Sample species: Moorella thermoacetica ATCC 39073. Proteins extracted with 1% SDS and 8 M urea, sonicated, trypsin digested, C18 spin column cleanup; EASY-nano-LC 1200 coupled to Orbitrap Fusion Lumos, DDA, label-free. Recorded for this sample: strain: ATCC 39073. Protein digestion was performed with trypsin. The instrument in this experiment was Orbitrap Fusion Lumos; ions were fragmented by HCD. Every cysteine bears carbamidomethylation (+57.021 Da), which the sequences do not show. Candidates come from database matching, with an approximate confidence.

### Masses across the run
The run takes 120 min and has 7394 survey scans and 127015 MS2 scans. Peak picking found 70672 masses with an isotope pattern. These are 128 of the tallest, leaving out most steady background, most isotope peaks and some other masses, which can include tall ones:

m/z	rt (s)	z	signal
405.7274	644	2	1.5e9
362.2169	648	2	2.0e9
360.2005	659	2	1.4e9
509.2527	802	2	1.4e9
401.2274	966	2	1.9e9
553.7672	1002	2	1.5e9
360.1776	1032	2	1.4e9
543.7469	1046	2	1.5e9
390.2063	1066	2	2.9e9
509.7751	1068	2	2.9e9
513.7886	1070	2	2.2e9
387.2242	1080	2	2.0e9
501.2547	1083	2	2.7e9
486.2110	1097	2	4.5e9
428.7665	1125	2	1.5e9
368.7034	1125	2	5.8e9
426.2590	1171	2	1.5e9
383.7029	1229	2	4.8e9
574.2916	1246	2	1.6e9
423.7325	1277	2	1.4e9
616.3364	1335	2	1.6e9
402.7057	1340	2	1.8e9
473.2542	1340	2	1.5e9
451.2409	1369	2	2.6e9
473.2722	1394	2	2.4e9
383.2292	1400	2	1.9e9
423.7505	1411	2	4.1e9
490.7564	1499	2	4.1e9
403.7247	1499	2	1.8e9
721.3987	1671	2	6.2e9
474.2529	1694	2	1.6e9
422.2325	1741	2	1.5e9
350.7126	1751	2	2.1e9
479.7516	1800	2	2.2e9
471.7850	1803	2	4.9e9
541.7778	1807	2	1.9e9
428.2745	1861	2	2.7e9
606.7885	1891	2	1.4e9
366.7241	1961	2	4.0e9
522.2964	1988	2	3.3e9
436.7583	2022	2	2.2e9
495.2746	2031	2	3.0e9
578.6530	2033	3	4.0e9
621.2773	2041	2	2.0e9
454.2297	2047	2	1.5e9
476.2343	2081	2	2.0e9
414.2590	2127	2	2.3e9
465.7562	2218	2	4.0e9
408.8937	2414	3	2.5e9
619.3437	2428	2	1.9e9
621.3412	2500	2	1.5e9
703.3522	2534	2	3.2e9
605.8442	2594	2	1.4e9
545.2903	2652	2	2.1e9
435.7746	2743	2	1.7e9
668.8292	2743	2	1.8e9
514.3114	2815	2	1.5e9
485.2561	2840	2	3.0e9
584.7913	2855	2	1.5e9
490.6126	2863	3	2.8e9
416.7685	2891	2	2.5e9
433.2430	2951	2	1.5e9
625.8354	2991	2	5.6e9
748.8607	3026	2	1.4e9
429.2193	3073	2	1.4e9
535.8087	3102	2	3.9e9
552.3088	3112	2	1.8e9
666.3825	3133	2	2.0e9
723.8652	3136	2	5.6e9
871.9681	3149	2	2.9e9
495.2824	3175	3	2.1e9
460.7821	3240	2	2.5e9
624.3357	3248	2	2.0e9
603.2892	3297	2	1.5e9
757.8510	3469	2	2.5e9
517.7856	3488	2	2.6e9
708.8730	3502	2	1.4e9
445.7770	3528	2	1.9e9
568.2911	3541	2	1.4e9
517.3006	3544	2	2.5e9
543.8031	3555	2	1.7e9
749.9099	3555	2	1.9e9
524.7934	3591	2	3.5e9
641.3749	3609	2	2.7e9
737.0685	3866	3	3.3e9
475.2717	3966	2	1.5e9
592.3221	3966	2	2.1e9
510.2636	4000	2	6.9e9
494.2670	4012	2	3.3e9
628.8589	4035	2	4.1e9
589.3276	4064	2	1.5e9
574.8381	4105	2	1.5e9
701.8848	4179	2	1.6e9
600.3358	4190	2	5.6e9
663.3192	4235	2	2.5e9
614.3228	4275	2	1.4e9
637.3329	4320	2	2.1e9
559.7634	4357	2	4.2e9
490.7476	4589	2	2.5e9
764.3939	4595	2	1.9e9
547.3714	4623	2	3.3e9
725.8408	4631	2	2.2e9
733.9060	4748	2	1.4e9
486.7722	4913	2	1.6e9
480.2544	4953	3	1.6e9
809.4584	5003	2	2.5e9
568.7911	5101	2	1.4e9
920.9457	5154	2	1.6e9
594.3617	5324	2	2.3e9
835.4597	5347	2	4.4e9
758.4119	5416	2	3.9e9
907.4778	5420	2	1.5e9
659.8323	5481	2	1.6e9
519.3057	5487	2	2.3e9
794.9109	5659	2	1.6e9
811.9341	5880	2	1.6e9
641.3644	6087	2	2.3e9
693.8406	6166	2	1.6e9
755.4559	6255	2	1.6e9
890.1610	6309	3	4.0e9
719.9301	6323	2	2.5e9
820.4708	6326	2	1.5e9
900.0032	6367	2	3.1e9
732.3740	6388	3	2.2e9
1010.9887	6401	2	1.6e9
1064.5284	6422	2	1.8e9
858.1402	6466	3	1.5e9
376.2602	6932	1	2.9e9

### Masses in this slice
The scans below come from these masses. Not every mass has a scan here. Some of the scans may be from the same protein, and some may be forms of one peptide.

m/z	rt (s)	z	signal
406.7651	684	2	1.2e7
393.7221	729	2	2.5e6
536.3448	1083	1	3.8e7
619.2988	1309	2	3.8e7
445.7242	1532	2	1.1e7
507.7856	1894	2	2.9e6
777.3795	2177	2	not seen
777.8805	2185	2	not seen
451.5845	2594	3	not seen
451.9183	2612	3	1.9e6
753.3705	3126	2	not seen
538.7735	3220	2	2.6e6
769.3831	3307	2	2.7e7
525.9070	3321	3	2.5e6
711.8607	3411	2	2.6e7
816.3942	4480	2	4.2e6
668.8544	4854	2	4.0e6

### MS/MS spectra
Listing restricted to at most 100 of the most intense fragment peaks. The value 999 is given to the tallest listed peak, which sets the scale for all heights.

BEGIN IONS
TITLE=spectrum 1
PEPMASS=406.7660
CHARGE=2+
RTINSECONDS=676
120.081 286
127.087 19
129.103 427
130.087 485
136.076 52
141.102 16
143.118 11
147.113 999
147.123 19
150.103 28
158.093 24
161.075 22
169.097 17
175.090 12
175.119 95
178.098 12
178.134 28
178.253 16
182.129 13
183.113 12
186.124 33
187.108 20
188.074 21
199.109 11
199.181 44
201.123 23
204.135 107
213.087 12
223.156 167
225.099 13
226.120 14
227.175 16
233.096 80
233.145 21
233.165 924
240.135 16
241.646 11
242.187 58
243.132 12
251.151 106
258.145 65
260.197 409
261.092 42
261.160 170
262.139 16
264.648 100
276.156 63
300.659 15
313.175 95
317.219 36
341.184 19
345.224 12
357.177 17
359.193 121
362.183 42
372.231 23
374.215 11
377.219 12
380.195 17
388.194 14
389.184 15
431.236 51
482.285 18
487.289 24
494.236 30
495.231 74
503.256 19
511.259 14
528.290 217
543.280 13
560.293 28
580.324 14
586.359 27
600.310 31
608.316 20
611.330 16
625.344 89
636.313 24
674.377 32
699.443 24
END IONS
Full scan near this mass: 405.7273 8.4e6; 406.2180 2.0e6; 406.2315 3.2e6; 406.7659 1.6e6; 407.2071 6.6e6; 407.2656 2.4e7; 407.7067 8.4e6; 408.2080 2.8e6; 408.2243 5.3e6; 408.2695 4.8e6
Identified fragments: y1+ +K 147.11; y2+ +D 262.14; y3+ +P 359.19; y4+ +K 487.29; y5+ +V 586.36; y6+ +L 699.44; b2+ +IL 227.18; y1-H2O+ 129.10; y1-NH3+ 130.09; y3-H2O+ 341.18; a2+ 199.18
Best match: ILVKPDK
Est. probability: 0.99
Not ruled out: none close
Protein: Ribonuclease Y (rny, Q2RJJ4)

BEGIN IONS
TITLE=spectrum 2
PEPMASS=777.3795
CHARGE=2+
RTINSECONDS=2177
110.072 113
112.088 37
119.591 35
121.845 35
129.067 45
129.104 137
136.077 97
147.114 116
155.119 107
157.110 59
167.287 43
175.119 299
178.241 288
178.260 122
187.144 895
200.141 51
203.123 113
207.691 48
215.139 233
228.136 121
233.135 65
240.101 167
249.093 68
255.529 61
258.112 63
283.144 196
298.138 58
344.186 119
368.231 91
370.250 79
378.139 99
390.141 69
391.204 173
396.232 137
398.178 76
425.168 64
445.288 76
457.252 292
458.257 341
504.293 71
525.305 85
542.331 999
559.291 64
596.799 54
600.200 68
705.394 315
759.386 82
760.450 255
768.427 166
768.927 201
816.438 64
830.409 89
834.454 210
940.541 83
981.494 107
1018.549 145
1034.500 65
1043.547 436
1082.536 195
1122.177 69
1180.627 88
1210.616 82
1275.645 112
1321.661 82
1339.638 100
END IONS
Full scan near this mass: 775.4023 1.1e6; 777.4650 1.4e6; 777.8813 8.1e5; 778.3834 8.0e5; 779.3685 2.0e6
Identified fragments: y1+ +K 147.11; y4+ +GQI 445.29; y5+ +P 542.33; y6+ +Y 705.39; y7+ +E 834.45; y8+ +M(+15.99) 981.49; y9+ +T 1082.54; y11+ +EQ 1339.64; b2+ +TI 215.14; b3+ +E 344.19; y1-H2O+ 129.10; y3-H2O+ 370.25; y5-NH3+ 525.31; y7-H2O+ 816.44; y10-H2O++ 596.80; a2+ 187.14; PGQ internal 283.14; TM(+15.99)E internal 378.14; immonium Y 136.08
Best match: TIEQTM(+15.99)EYPGQIK
Est. probability: 0.99
Not ruled out: none close
Protein: Ribonuclease Y (rny, Q2RJJ4)

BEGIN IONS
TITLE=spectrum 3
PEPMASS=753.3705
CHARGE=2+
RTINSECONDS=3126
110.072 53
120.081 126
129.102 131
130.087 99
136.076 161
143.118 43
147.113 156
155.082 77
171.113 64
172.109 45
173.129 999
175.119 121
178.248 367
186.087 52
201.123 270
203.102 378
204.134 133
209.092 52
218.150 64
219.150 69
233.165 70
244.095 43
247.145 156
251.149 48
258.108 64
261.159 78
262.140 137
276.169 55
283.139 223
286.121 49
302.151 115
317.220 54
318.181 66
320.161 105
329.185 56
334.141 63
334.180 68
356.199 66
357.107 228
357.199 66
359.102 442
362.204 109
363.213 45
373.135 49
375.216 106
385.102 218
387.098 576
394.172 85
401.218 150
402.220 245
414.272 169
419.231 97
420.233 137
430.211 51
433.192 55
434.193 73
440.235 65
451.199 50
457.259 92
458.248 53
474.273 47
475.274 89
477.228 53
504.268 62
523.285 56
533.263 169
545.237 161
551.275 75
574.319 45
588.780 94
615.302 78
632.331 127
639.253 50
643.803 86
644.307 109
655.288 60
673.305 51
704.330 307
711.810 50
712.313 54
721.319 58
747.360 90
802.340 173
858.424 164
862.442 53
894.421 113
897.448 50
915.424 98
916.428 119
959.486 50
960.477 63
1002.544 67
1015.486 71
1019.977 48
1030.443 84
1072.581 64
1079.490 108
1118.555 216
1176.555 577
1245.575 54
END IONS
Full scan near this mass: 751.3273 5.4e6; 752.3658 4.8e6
Identified fragments: y1+ +K 147.11; y2+ +A 218.15; y3+ +V 317.22; y4+ +P 414.27; y8+ 916.43; y9+ +V 1015.49; y11+ +TE 1245.58; b2+ +LF 261.16; b3+ +T 362.20; y1-H2O+ 129.10; y1-NH3+ 130.09; y2-NH3+ 201.12; a2+ 233.17; immonium F 120.08
Best match: LFTEVDEEEPVAK
Est. probability: 0.90
Not ruled out: none close
Protein: DNA translocase FtsK (Moth_1072, Q2RJK3)

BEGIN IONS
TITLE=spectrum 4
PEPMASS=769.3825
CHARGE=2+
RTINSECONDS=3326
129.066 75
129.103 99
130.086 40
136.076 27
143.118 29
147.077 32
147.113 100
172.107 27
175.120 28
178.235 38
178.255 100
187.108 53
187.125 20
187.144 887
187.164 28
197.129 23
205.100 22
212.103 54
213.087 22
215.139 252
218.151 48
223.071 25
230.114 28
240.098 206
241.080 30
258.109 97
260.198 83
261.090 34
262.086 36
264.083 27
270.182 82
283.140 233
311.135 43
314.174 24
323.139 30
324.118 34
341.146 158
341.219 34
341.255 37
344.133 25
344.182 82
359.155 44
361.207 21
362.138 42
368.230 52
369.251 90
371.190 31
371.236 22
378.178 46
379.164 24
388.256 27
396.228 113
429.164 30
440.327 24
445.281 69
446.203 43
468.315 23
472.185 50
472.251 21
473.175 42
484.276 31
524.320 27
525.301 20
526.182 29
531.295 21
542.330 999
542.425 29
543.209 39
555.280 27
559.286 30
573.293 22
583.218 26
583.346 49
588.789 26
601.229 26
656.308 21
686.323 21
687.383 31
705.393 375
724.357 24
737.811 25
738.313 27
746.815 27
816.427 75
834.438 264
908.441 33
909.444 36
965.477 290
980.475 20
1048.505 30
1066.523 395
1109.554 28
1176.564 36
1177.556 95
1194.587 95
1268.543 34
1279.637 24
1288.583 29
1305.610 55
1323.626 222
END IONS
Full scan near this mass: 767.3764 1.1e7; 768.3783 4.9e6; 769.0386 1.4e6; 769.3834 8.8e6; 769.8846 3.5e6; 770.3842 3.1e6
Against scan 2, the neutral mass is about 15.99 Da lighter. Recurring here: scan 2's b2+, b3+, y1+, y4+, y5+, y6+ and y7+. Shifted by that mass: scan 2's y9+ to 1066.52, y11+ to 1323.63.
Identified fragments: y1+ +K 147.11; y2+ +I 260.20; y3+ +Q 388.26; y4+ +G 445.28; y5+ +P 542.33; y6+ +Y 705.39; y7+ +E 834.44; y8+ +M 965.48; y9+ +T 1066.52; y10+ +Q 1194.59; y11+ +E 1323.63; b2+ +TI 215.14; b3+ +E 344.18; b5+ +QT 573.29; y1-H2O+ 129.10; y1-NH3+ 130.09; y5-NH3+ 525.30; y7-H2O+ 816.43; y10-H2O+ 1176.56; y10-NH3+ 1177.56; y10-H2O++ 588.79; y11-H2O+ 1305.61; b2-H2O+ 197.13; b5-H2O+ 555.28; b6-H2O+ 686.32; a2+ 187.14; QT-H2O internal 212.10; QT internal 230.11; EQ-H2O internal 240.10; EQ internal 258.11; ME internal 261.09; PGQ internal 283.14; EQT-H2O internal 341.15; EQT internal 359.16; TME internal 362.14; PGQI internal 396.23; YPGQ internal 446.20; immonium Y 136.08
Best match: TIEQTMEYPGQIK
Est. probability: 0.99
Not ruled out: none close
Protein: Ribonuclease Y (rny, Q2RJJ4)

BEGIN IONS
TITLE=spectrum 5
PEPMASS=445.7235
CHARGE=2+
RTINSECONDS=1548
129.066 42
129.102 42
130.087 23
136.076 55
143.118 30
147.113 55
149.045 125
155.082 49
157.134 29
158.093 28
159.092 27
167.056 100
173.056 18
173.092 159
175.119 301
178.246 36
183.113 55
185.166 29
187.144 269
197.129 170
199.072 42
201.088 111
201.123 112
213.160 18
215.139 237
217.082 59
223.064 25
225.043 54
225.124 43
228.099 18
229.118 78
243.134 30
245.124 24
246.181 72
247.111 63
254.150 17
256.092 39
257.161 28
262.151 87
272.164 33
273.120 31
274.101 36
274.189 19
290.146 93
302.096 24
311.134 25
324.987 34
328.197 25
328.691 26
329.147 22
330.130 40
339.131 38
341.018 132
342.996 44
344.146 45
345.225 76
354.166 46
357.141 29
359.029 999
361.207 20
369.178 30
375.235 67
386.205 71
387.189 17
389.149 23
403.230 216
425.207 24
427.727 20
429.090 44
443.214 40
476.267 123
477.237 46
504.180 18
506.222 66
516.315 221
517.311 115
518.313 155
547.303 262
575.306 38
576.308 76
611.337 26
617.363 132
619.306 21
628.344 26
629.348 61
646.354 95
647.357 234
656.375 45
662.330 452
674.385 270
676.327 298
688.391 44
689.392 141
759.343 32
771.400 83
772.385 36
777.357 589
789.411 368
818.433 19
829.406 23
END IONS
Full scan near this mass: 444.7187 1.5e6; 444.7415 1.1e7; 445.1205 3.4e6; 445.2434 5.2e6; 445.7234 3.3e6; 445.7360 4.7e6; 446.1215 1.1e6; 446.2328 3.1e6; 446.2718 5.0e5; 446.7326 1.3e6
Identified fragments: y1+ +R 175.12; y2+ +V 274.19; y3+ +A 345.23; y4+ +M 476.27; y5+ +A 547.30; y6+ +D 662.33; y7+ +D 777.36; b2+ +ID 229.12; b3+ +D 344.15; y1-NH3+ 158.09; y2-NH3+ 257.16; y3-NH3+ 328.20; y7-H2O+ 759.34; a2+ 201.12; DDA internal 302.10; DAMA internal 389.15
Best match: IDDAMAVR
Est. probability: 0.99
Not ruled out: none close
Protein: Ribonuclease Y (rny, Q2RJJ4)

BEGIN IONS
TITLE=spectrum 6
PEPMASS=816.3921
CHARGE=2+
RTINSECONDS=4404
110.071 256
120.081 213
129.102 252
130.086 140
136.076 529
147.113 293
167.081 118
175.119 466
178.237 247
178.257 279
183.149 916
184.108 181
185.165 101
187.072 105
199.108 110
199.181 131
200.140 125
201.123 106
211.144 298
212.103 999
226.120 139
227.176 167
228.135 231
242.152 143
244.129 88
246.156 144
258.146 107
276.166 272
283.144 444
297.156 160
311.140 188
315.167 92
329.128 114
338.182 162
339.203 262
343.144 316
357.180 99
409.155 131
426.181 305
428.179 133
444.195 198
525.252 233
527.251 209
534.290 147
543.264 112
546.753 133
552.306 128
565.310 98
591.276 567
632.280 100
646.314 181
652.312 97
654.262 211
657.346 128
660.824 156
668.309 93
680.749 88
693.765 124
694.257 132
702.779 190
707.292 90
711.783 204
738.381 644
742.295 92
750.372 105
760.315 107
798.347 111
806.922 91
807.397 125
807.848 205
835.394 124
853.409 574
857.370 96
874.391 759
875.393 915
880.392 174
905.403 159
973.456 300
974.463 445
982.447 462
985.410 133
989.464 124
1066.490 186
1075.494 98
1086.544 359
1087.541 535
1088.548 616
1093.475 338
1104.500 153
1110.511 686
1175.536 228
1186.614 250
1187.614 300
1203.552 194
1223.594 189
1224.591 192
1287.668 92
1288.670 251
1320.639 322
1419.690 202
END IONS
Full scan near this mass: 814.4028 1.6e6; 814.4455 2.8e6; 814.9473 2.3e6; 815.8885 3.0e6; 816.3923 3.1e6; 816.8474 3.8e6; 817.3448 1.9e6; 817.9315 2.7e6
Identified fragments: y1+ +K 147.11; y7+ 880.39; y8+ +W 1066.49; y9+ +H 1203.55; b3+ +AAT 244.13; b4+ +A 315.17; b6+ +LH 565.31; b11+ 1224.59; y1-H2O+ 129.10; y1-NH3+ 130.09; y2-H2O+ 258.15; y5-H2O+ 632.28; b3-H2O+ 226.12; b4-H2O+ 297.16; immonium H 110.07
Best match: AATALHWMVNEMEK at M+1
Est. probability: 0.85
Not ruled out: none close
Protein: DNA translocase FtsK (Moth_1072, Q2RJK3)

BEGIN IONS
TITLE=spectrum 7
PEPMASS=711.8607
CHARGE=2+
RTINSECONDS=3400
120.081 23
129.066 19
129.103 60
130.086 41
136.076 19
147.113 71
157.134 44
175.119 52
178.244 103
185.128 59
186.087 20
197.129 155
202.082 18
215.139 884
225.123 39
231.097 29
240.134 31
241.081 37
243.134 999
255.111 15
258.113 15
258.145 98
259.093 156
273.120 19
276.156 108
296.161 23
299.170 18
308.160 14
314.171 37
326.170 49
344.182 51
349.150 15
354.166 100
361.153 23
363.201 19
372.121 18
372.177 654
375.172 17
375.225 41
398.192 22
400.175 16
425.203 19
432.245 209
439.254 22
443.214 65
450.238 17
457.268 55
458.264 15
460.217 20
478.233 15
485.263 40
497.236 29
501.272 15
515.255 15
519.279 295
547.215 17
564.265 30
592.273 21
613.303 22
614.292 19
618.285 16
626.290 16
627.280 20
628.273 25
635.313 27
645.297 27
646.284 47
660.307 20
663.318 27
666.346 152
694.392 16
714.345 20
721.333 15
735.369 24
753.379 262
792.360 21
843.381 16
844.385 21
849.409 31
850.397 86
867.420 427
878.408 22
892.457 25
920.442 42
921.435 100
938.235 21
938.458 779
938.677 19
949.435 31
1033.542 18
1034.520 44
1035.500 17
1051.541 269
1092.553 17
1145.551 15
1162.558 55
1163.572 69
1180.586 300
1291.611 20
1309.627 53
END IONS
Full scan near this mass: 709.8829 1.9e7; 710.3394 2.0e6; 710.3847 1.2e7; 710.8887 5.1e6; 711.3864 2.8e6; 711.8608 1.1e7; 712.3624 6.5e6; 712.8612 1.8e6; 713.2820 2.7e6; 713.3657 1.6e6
Identified fragments: y1+ +K 147.11; y2+ +E 276.16; y3+ +V 375.23; y4+ +G 432.25; y5+ +S 519.28; y6+ +F 666.35; y7+ +S 753.38; y8+ +N 867.42; y9+ +A 938.46; y10+ +I 1051.54; y11+ +E 1180.59; y12+ +E 1309.63; b2+ +LE 243.13; b3+ +E 372.18; b4+ +I 485.26; y1-H2O+ 129.10; y1-NH3+ 130.09; y2-H2O+ 258.15; y5-H2O+ 501.27; y7-H2O+ 735.37; y8-H2O+ 849.41; y8-NH3+ 850.40; y9-H2O+ 920.44; y9-NH3+ 921.44; y10-H2O+ 1033.54; y10-NH3+ 1034.52; y12-H2O+ 1291.61; b2-H2O+ 225.12; b3-H2O+ 354.17; a2+ 215.14; a3+ 344.18; a4+ 457.27; IA-CO internal 157.13; IA internal 185.13; AN internal 186.09; NS internal 202.08; EE-CO internal 231.10; EE-H2O internal 241.08; ANS-H2O internal 255.11; EE internal 259.09; ANS internal 273.12; EIA-H2O internal 296.16; IAN internal 299.17; EIA internal 314.17; NSF internal 349.15; EEIA internal 443.21; immonium F 120.08
Best match: LEEIANSFSGVEK
Est. probability: 0.99
Not ruled out: none close
Protein: Ribonuclease Y (rny, Q2RJJ4)

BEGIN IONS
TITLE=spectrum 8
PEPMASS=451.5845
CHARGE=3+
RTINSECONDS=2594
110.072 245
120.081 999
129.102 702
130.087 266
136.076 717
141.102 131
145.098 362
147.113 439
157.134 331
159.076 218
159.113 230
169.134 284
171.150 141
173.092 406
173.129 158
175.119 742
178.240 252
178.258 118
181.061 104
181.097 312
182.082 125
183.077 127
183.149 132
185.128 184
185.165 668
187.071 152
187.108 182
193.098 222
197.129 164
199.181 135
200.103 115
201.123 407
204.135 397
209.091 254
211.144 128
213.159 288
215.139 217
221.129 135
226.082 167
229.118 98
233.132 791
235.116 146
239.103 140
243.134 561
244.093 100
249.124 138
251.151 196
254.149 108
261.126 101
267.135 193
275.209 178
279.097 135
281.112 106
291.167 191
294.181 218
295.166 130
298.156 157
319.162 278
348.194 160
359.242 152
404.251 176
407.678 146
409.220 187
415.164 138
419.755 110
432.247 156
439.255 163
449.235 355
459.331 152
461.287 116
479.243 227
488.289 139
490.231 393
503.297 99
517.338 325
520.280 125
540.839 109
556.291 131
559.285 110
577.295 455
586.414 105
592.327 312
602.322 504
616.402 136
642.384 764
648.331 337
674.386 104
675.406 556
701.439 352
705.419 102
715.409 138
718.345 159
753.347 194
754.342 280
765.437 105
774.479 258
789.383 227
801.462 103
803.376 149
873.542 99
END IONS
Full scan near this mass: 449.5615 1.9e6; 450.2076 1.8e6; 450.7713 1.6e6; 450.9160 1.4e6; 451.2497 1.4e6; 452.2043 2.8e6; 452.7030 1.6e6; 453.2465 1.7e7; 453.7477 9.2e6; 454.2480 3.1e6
Identified fragments: y1+ +K 147.11; y2+ +G 204.14; y3+ +S 291.17; y4+ +G 348.19; y5+ +T 449.24; y6+ +A 520.28; y7+ +G 577.30; y8+ +A 648.33; b4+ 479.24; b5+ +L 592.33; b6+ +I 705.42; y1-H2O+ 129.10; y1-NH3+ 130.09; y2-NH3+ 187.11; y7-H2O+ 559.29; immonium H 110.07
Best match: MPHLLIAGATGSGK
Est. probability: 0.99
Not ruled out: none close
Protein: DNA translocase FtsK (Moth_1072, Q2RJK3)

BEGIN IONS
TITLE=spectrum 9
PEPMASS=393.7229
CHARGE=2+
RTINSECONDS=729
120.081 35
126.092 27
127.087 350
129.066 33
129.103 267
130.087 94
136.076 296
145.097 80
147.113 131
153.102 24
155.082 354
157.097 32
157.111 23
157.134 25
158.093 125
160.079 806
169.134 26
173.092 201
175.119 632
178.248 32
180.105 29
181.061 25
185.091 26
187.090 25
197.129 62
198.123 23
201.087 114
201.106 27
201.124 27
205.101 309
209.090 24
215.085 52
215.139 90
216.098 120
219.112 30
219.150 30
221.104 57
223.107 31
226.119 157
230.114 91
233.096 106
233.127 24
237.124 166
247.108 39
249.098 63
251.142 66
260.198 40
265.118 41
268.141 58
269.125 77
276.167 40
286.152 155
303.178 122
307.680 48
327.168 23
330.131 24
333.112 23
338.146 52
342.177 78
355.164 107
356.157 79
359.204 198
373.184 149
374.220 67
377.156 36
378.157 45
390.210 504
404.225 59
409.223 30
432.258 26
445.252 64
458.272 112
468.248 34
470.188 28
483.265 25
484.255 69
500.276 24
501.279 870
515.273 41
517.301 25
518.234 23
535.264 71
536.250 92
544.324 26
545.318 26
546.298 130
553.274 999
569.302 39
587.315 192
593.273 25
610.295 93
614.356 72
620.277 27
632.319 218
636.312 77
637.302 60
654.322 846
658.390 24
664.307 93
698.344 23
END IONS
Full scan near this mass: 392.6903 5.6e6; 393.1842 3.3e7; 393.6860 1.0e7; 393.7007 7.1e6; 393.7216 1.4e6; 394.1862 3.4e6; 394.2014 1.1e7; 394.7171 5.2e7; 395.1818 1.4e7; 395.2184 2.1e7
Identified fragments: y1+ +K 147.11; y2+ +L 260.20; y4+ +QE 517.30; y5+ +P 614.36; y5++ 307.68; b2+ +AT 173.09; y1-H2O+ 129.10; y1-NH3+ 130.09; y4-NH3+ 500.28; b2-H2O+ 155.08; a2+ 145.10
Best match: ATPQELK
Est. probability: 0.45
Not ruled out: none close
Protein: DNA translocase FtsK (Moth_1072, Q2RJK3), if the peptide is right

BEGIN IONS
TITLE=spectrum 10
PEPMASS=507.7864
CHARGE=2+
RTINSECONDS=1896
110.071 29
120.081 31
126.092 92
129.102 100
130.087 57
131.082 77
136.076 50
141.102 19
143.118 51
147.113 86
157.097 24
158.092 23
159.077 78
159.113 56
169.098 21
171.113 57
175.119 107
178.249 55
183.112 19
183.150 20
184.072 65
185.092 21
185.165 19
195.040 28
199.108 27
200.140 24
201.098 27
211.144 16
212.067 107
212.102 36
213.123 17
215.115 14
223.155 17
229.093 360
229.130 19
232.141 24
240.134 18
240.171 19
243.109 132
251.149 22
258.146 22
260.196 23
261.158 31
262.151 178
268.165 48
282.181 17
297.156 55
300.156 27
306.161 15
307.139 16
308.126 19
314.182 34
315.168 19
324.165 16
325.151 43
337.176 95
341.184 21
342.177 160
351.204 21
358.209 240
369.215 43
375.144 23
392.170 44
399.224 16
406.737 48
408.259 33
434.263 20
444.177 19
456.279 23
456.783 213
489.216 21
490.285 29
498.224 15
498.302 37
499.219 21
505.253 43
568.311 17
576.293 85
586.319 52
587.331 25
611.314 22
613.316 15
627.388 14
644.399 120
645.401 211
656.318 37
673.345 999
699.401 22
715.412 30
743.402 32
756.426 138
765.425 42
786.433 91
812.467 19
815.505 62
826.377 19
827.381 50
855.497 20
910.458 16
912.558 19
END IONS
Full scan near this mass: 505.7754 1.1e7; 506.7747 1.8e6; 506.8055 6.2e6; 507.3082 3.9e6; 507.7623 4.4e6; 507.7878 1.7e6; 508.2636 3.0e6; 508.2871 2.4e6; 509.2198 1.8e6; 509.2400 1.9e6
Identified fragments: y1+ +K 147.11; y2+ +N 261.16; y3+ +P 358.21; y5+ +EV 586.32; y6+ +I 699.40; y7+ +G 756.43; y8+ +V 855.50; b2+ +SA 159.08; b3+ +V 258.15; b4+ +G 315.17; y1-H2O+ 129.10; y1-NH3+ 130.09; y3-NH3+ 341.18; y5-H2O+ 568.31; b3-H2O+ 240.13; b4-H2O+ 297.16; a2+ 131.08
Best match: SAVGIEVPNK at M+1
Est. probability: 0.99
Not ruled out: none close
Protein: DNA translocase FtsK (Moth_1072, Q2RJK3)

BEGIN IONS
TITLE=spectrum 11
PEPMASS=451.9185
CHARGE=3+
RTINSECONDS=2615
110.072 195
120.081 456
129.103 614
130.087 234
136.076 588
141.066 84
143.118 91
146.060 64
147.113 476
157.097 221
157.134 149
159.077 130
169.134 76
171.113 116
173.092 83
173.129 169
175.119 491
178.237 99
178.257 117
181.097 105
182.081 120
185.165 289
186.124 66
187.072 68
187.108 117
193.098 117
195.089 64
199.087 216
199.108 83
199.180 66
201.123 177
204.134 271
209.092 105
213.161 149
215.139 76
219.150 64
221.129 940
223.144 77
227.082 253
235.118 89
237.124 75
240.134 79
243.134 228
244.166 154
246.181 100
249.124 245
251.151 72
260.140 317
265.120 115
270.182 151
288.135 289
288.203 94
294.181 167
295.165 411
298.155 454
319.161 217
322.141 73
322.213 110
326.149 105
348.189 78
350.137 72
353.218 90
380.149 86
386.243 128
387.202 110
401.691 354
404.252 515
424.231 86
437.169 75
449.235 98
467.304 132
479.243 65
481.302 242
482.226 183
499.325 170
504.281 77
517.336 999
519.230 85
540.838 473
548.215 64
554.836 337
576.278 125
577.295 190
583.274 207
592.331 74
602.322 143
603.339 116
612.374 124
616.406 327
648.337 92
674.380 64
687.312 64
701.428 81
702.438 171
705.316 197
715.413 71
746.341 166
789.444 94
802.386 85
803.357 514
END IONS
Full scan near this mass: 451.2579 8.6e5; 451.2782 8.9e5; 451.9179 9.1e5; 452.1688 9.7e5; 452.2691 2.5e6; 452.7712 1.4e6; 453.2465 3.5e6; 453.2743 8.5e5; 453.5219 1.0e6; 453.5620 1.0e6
Identified fragments: y1+ +K 147.11; y2+ +G 204.13; y4+ +GS 348.19; y5+ +T 449.24; y7+ +GA 577.30; y8+ +A 648.34; b4+ 479.24; b5+ +L 592.33; y1-H2O+ 129.10; y1-NH3+ 130.09; y2-H2O+ 186.12; y2-NH3+ 187.11; immonium H 110.07
Best match: MPHLLIAGATGSGK at M+1
Est. probability: 0.90
Not ruled out: none close
Protein: DNA translocase FtsK (Moth_1072, Q2RJK3)

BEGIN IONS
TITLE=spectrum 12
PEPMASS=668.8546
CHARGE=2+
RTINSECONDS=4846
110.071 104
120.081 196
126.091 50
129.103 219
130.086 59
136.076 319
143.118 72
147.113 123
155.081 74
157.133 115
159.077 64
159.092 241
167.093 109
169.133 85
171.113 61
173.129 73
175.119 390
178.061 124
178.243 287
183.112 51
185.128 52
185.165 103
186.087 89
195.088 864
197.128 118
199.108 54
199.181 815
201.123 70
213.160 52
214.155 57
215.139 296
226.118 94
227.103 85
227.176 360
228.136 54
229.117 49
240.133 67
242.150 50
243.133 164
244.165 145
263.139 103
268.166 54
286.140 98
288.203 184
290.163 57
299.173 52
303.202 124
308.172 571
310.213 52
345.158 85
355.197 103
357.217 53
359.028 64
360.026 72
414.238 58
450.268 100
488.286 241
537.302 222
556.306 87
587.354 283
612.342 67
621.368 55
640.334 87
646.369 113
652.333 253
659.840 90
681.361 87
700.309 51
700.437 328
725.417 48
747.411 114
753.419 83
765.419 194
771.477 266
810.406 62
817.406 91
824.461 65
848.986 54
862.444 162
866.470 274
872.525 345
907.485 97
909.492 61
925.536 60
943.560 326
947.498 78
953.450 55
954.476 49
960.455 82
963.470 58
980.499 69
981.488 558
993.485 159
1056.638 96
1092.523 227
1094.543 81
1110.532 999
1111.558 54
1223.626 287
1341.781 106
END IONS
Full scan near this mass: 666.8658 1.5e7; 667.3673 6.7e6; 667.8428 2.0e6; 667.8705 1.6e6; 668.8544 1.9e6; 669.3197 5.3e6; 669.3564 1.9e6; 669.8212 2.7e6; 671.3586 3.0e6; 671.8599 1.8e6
Identified fragments: y1+ +K 147.11; y3+ +GV 303.20; y4+ +F 450.27; y5+ +S 537.30; y6+ +D 652.33; y7+ +L 765.42; y8+ +T 866.47; y9+ +D 981.49; y10+ +E 1110.53; y11+ +L 1223.63; b2+ +IL 227.18; y1-H2O+ 129.10; y1-NH3+ 130.09; y7-H2O+ 747.41; y9-H2O+ 963.47; y10-H2O+ 1092.52; a2+ 199.18; prec-H2O++ 659.84; immonium F 120.08
Best match: ILEDTLDSFGVK
Est. probability: 0.99
Not ruled out: none close
Protein: DNA translocase FtsK (Moth_1072, Q2RJK3)
Apparently also in the isolation window: GHIPEKDGILATALVAELR/3 at m/z 668.38, with y1+ 175.12; b2+ 195.09; y2+ 288.20; b3+ 308.17; y4+ 488.29; y5+ 587.35; y6+ 700.44; y7+ 771.48; y8+ 872.53; y9+ 943.56; b9+ 947.50; y10+ 1056.64; y13+ 1341.78

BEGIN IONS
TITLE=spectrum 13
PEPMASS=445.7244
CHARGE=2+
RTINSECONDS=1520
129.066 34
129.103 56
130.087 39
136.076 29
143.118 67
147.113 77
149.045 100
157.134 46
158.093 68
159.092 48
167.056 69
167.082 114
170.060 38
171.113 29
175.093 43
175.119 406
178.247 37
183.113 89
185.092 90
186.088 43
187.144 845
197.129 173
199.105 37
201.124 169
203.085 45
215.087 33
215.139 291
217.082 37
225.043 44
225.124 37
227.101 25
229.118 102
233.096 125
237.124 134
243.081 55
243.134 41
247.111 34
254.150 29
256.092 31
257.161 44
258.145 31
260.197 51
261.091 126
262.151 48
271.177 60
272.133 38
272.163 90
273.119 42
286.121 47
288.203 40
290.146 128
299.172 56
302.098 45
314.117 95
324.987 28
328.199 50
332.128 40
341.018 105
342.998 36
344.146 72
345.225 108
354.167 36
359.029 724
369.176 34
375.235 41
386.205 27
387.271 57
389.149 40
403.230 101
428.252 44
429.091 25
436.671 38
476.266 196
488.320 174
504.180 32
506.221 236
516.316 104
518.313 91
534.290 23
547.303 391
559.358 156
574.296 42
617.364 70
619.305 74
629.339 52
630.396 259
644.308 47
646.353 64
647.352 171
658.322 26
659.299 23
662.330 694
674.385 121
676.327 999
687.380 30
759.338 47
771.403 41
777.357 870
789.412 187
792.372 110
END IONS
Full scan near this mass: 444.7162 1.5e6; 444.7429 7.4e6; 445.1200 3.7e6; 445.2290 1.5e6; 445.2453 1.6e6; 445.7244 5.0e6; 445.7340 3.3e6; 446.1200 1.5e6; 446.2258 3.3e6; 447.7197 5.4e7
The same precursor as scan 5 and at about the same time. Shared peaks include scan 5's b2+, b3+, y1+, y3+, y4+, y5+, y6+ and y7+.
Identified fragments: y1+ +R 175.12; y3+ +AV 345.23; y4+ +M 476.27; y5+ +A 547.30; y6+ +D 662.33; y7+ +D 777.36; b2+ +ID 229.12; b3+ +D 344.15; y1-NH3+ 158.09; y2-NH3+ 257.16; y3-NH3+ 328.20; a2+ 201.12; DDA internal 302.10; DAMA internal 389.15
Best match: IDDAMAVR
Est. probability: 0.99
Not ruled out: none close
Protein: Ribonuclease Y (rny, Q2RJJ4)
Apparently also in the isolation window: EMAATVIR/2 at m/z 445.74, with b2+ 261.09; y2+ 288.20; b3+ 332.13; y3+ 387.27; y4+ 488.32; y5+ 559.36; y6+ 630.40

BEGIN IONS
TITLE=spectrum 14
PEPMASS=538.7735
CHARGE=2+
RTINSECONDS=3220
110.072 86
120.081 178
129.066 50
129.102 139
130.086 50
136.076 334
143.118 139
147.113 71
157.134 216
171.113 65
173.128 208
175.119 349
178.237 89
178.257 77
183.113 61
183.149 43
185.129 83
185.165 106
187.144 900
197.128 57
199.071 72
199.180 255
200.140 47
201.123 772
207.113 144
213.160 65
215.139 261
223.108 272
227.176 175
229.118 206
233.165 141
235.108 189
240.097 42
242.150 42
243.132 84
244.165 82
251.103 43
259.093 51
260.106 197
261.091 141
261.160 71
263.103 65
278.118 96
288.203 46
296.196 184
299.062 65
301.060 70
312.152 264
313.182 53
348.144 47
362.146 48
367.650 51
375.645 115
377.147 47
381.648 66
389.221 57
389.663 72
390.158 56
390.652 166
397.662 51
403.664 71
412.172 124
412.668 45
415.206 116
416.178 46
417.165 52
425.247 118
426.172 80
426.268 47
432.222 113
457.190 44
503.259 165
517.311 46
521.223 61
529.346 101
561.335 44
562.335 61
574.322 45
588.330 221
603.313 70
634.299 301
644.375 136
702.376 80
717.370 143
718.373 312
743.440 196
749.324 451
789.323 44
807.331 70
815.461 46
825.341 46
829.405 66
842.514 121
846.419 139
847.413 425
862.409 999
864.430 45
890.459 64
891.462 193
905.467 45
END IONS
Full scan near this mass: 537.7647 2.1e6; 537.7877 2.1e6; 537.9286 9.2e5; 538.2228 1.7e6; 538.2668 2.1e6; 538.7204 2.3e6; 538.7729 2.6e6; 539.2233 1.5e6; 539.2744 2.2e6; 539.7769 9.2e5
Identified fragments: y1+ +R 175.12; y4+ +GAE 432.22; y5+ +A 503.26; y6+ +M 634.30; y7+ +D 749.32; y8+ +L 862.41; b2+ +TI 215.14; b2-H2O+ 197.13; a2+ 187.14; MAG internal 260.11
Best match: TILDMAGAER
Est. probability: 0.95
Not ruled out: none close
Protein: DNA translocase FtsK (Moth_1072, Q2RJK3)
Apparently also in the isolation window: AYVVDGVVVR/2 at m/z 538.81, with b2+ 235.11; y5+ 529.35; y6+ 644.38; y7+ 743.44; y8+ 842.51

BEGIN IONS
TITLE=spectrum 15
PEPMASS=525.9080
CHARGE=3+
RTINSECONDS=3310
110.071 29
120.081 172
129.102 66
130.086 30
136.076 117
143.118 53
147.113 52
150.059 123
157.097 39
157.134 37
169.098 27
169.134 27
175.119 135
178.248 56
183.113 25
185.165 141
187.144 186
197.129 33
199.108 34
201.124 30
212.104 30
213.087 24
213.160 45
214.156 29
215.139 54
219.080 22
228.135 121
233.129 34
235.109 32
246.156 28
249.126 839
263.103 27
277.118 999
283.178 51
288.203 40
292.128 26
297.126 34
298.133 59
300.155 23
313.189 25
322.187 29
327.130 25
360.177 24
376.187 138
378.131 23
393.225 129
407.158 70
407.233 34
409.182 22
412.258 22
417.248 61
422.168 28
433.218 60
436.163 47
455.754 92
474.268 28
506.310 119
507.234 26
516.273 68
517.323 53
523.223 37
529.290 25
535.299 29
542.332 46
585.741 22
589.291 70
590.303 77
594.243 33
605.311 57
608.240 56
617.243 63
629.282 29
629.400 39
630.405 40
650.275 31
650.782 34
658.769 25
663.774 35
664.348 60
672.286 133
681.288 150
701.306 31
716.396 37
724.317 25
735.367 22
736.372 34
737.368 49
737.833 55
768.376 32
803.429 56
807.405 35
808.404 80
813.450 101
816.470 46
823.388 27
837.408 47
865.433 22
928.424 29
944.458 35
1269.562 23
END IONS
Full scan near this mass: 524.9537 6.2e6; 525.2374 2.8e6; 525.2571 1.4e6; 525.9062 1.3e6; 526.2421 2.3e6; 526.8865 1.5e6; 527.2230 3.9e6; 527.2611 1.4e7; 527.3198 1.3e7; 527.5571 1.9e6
Identified fragments: y1+ +K 147.11; y5+ 542.33; y11++ 681.29; y12++ +I 737.83; b2+ +TI 215.14; y1-H2O+ 129.10; y1-NH3+ 130.09; y11-H2O++ 672.29; b2-H2O+ 197.13; a2+ 187.14; immonium Y 136.08
Best match: TIEQTMEYPGQIK with a calcium ion in place of two protons (+37.947 Da) (unlocalised)
Est. probability: 0.25
Not ruled out: none close
Protein: Ribonuclease Y (rny, Q2RJJ4), if the peptide is right

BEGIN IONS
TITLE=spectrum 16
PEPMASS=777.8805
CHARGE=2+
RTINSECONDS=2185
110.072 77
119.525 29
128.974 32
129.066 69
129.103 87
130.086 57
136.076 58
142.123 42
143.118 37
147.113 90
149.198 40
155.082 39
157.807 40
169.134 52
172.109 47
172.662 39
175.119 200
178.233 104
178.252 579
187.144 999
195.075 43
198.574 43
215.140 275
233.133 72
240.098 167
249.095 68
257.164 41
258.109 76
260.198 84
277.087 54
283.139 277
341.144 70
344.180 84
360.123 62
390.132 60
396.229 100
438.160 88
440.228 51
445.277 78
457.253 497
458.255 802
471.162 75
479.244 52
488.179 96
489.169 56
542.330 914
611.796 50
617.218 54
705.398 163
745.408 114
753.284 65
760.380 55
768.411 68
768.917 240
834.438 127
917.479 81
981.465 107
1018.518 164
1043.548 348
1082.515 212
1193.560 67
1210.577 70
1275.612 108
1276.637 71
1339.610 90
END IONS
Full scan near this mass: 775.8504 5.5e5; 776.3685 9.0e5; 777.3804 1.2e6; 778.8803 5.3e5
Identified fragments: y1+ +K 147.11; y2+ +I 260.20; y4+ +GQ 445.28; y5+ +P 542.33; y6+ +Y 705.40; y7+ +E 834.44; y8+ +M(+15.99) 981.47; y9+ +T 1082.52; y10+ +Q 1210.58; y11+ +E 1339.61; b2+ +TI 215.14; b3+ +E 344.18; y1-H2O+ 129.10; y1-NH3+ 130.09; y8-CH4SO+ 917.48; y9-CH4SO+ 1018.52; y10-NH3+ 1193.56; a2+ 187.14; PGQ internal 283.14; immonium Y 136.08
Best match: TIEQTM(+15.99)EYPGQIK at M+1
Est. probability: 0.99
Not ruled out: none close
Protein: Ribonuclease Y (rny, Q2RJJ4)

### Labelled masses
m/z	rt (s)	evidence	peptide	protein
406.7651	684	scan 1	ILVKPDK	rny
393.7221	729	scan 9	ATPQELK (only a guess)	DNA translocase FtsK (Q2RJK3), if the peptide is right
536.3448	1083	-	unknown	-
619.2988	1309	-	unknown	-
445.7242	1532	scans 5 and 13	IDDAMAVR	rny
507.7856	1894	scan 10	SAVGIEVPNK at M+1	DNA translocase FtsK (Q2RJK3)
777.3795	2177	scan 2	TIEQTM(+15.99)EYPGQIK	rny
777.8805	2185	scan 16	TIEQTM(+15.99)EYPGQIK at M+1	rny
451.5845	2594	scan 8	MPHLLIAGATGSGK	DNA translocase FtsK (Q2RJK3)
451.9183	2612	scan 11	MPHLLIAGATGSGK at M+1	DNA translocase FtsK (Q2RJK3)
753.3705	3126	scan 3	LFTEVDEEEPVAK	DNA translocase FtsK (Q2RJK3)
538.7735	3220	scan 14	TILDMAGAER	DNA translocase FtsK (Q2RJK3)
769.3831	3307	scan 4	TIEQTMEYPGQIK	rny
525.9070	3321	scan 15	TIEQTMEYPGQIK plus a calcium ion in place of two protons (+37.947 Da), site not determined (only a guess)	rny, if the peptide is right
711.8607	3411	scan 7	LEEIANSFSGVEK	rny
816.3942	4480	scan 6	AATALHWMVNEMEK at M+1	DNA translocase FtsK (Q2RJK3)
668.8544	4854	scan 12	ILEDTLDSFGVK	DNA translocase FtsK (Q2RJK3)

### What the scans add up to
- Scans 1, 2, 4, 5, 7, 13 and 16: 4 peptides of Ribonuclease Y (rny, Q2RJJ4). These scans cover residues 432-444, 456-470 and 478-490 of its 504 residues. Scan 15 may belong here too.
- Scans 3, 6, 8, 10, 11, 12 and 14: 6 peptides of DNA translocase FtsK (Moth_1072, Q2RJK3). These scans cover residues 194-206, 328-339, 393-402, 445-458, 510-523 and 628-637 of its 774 residues. Scan 9 may belong here too.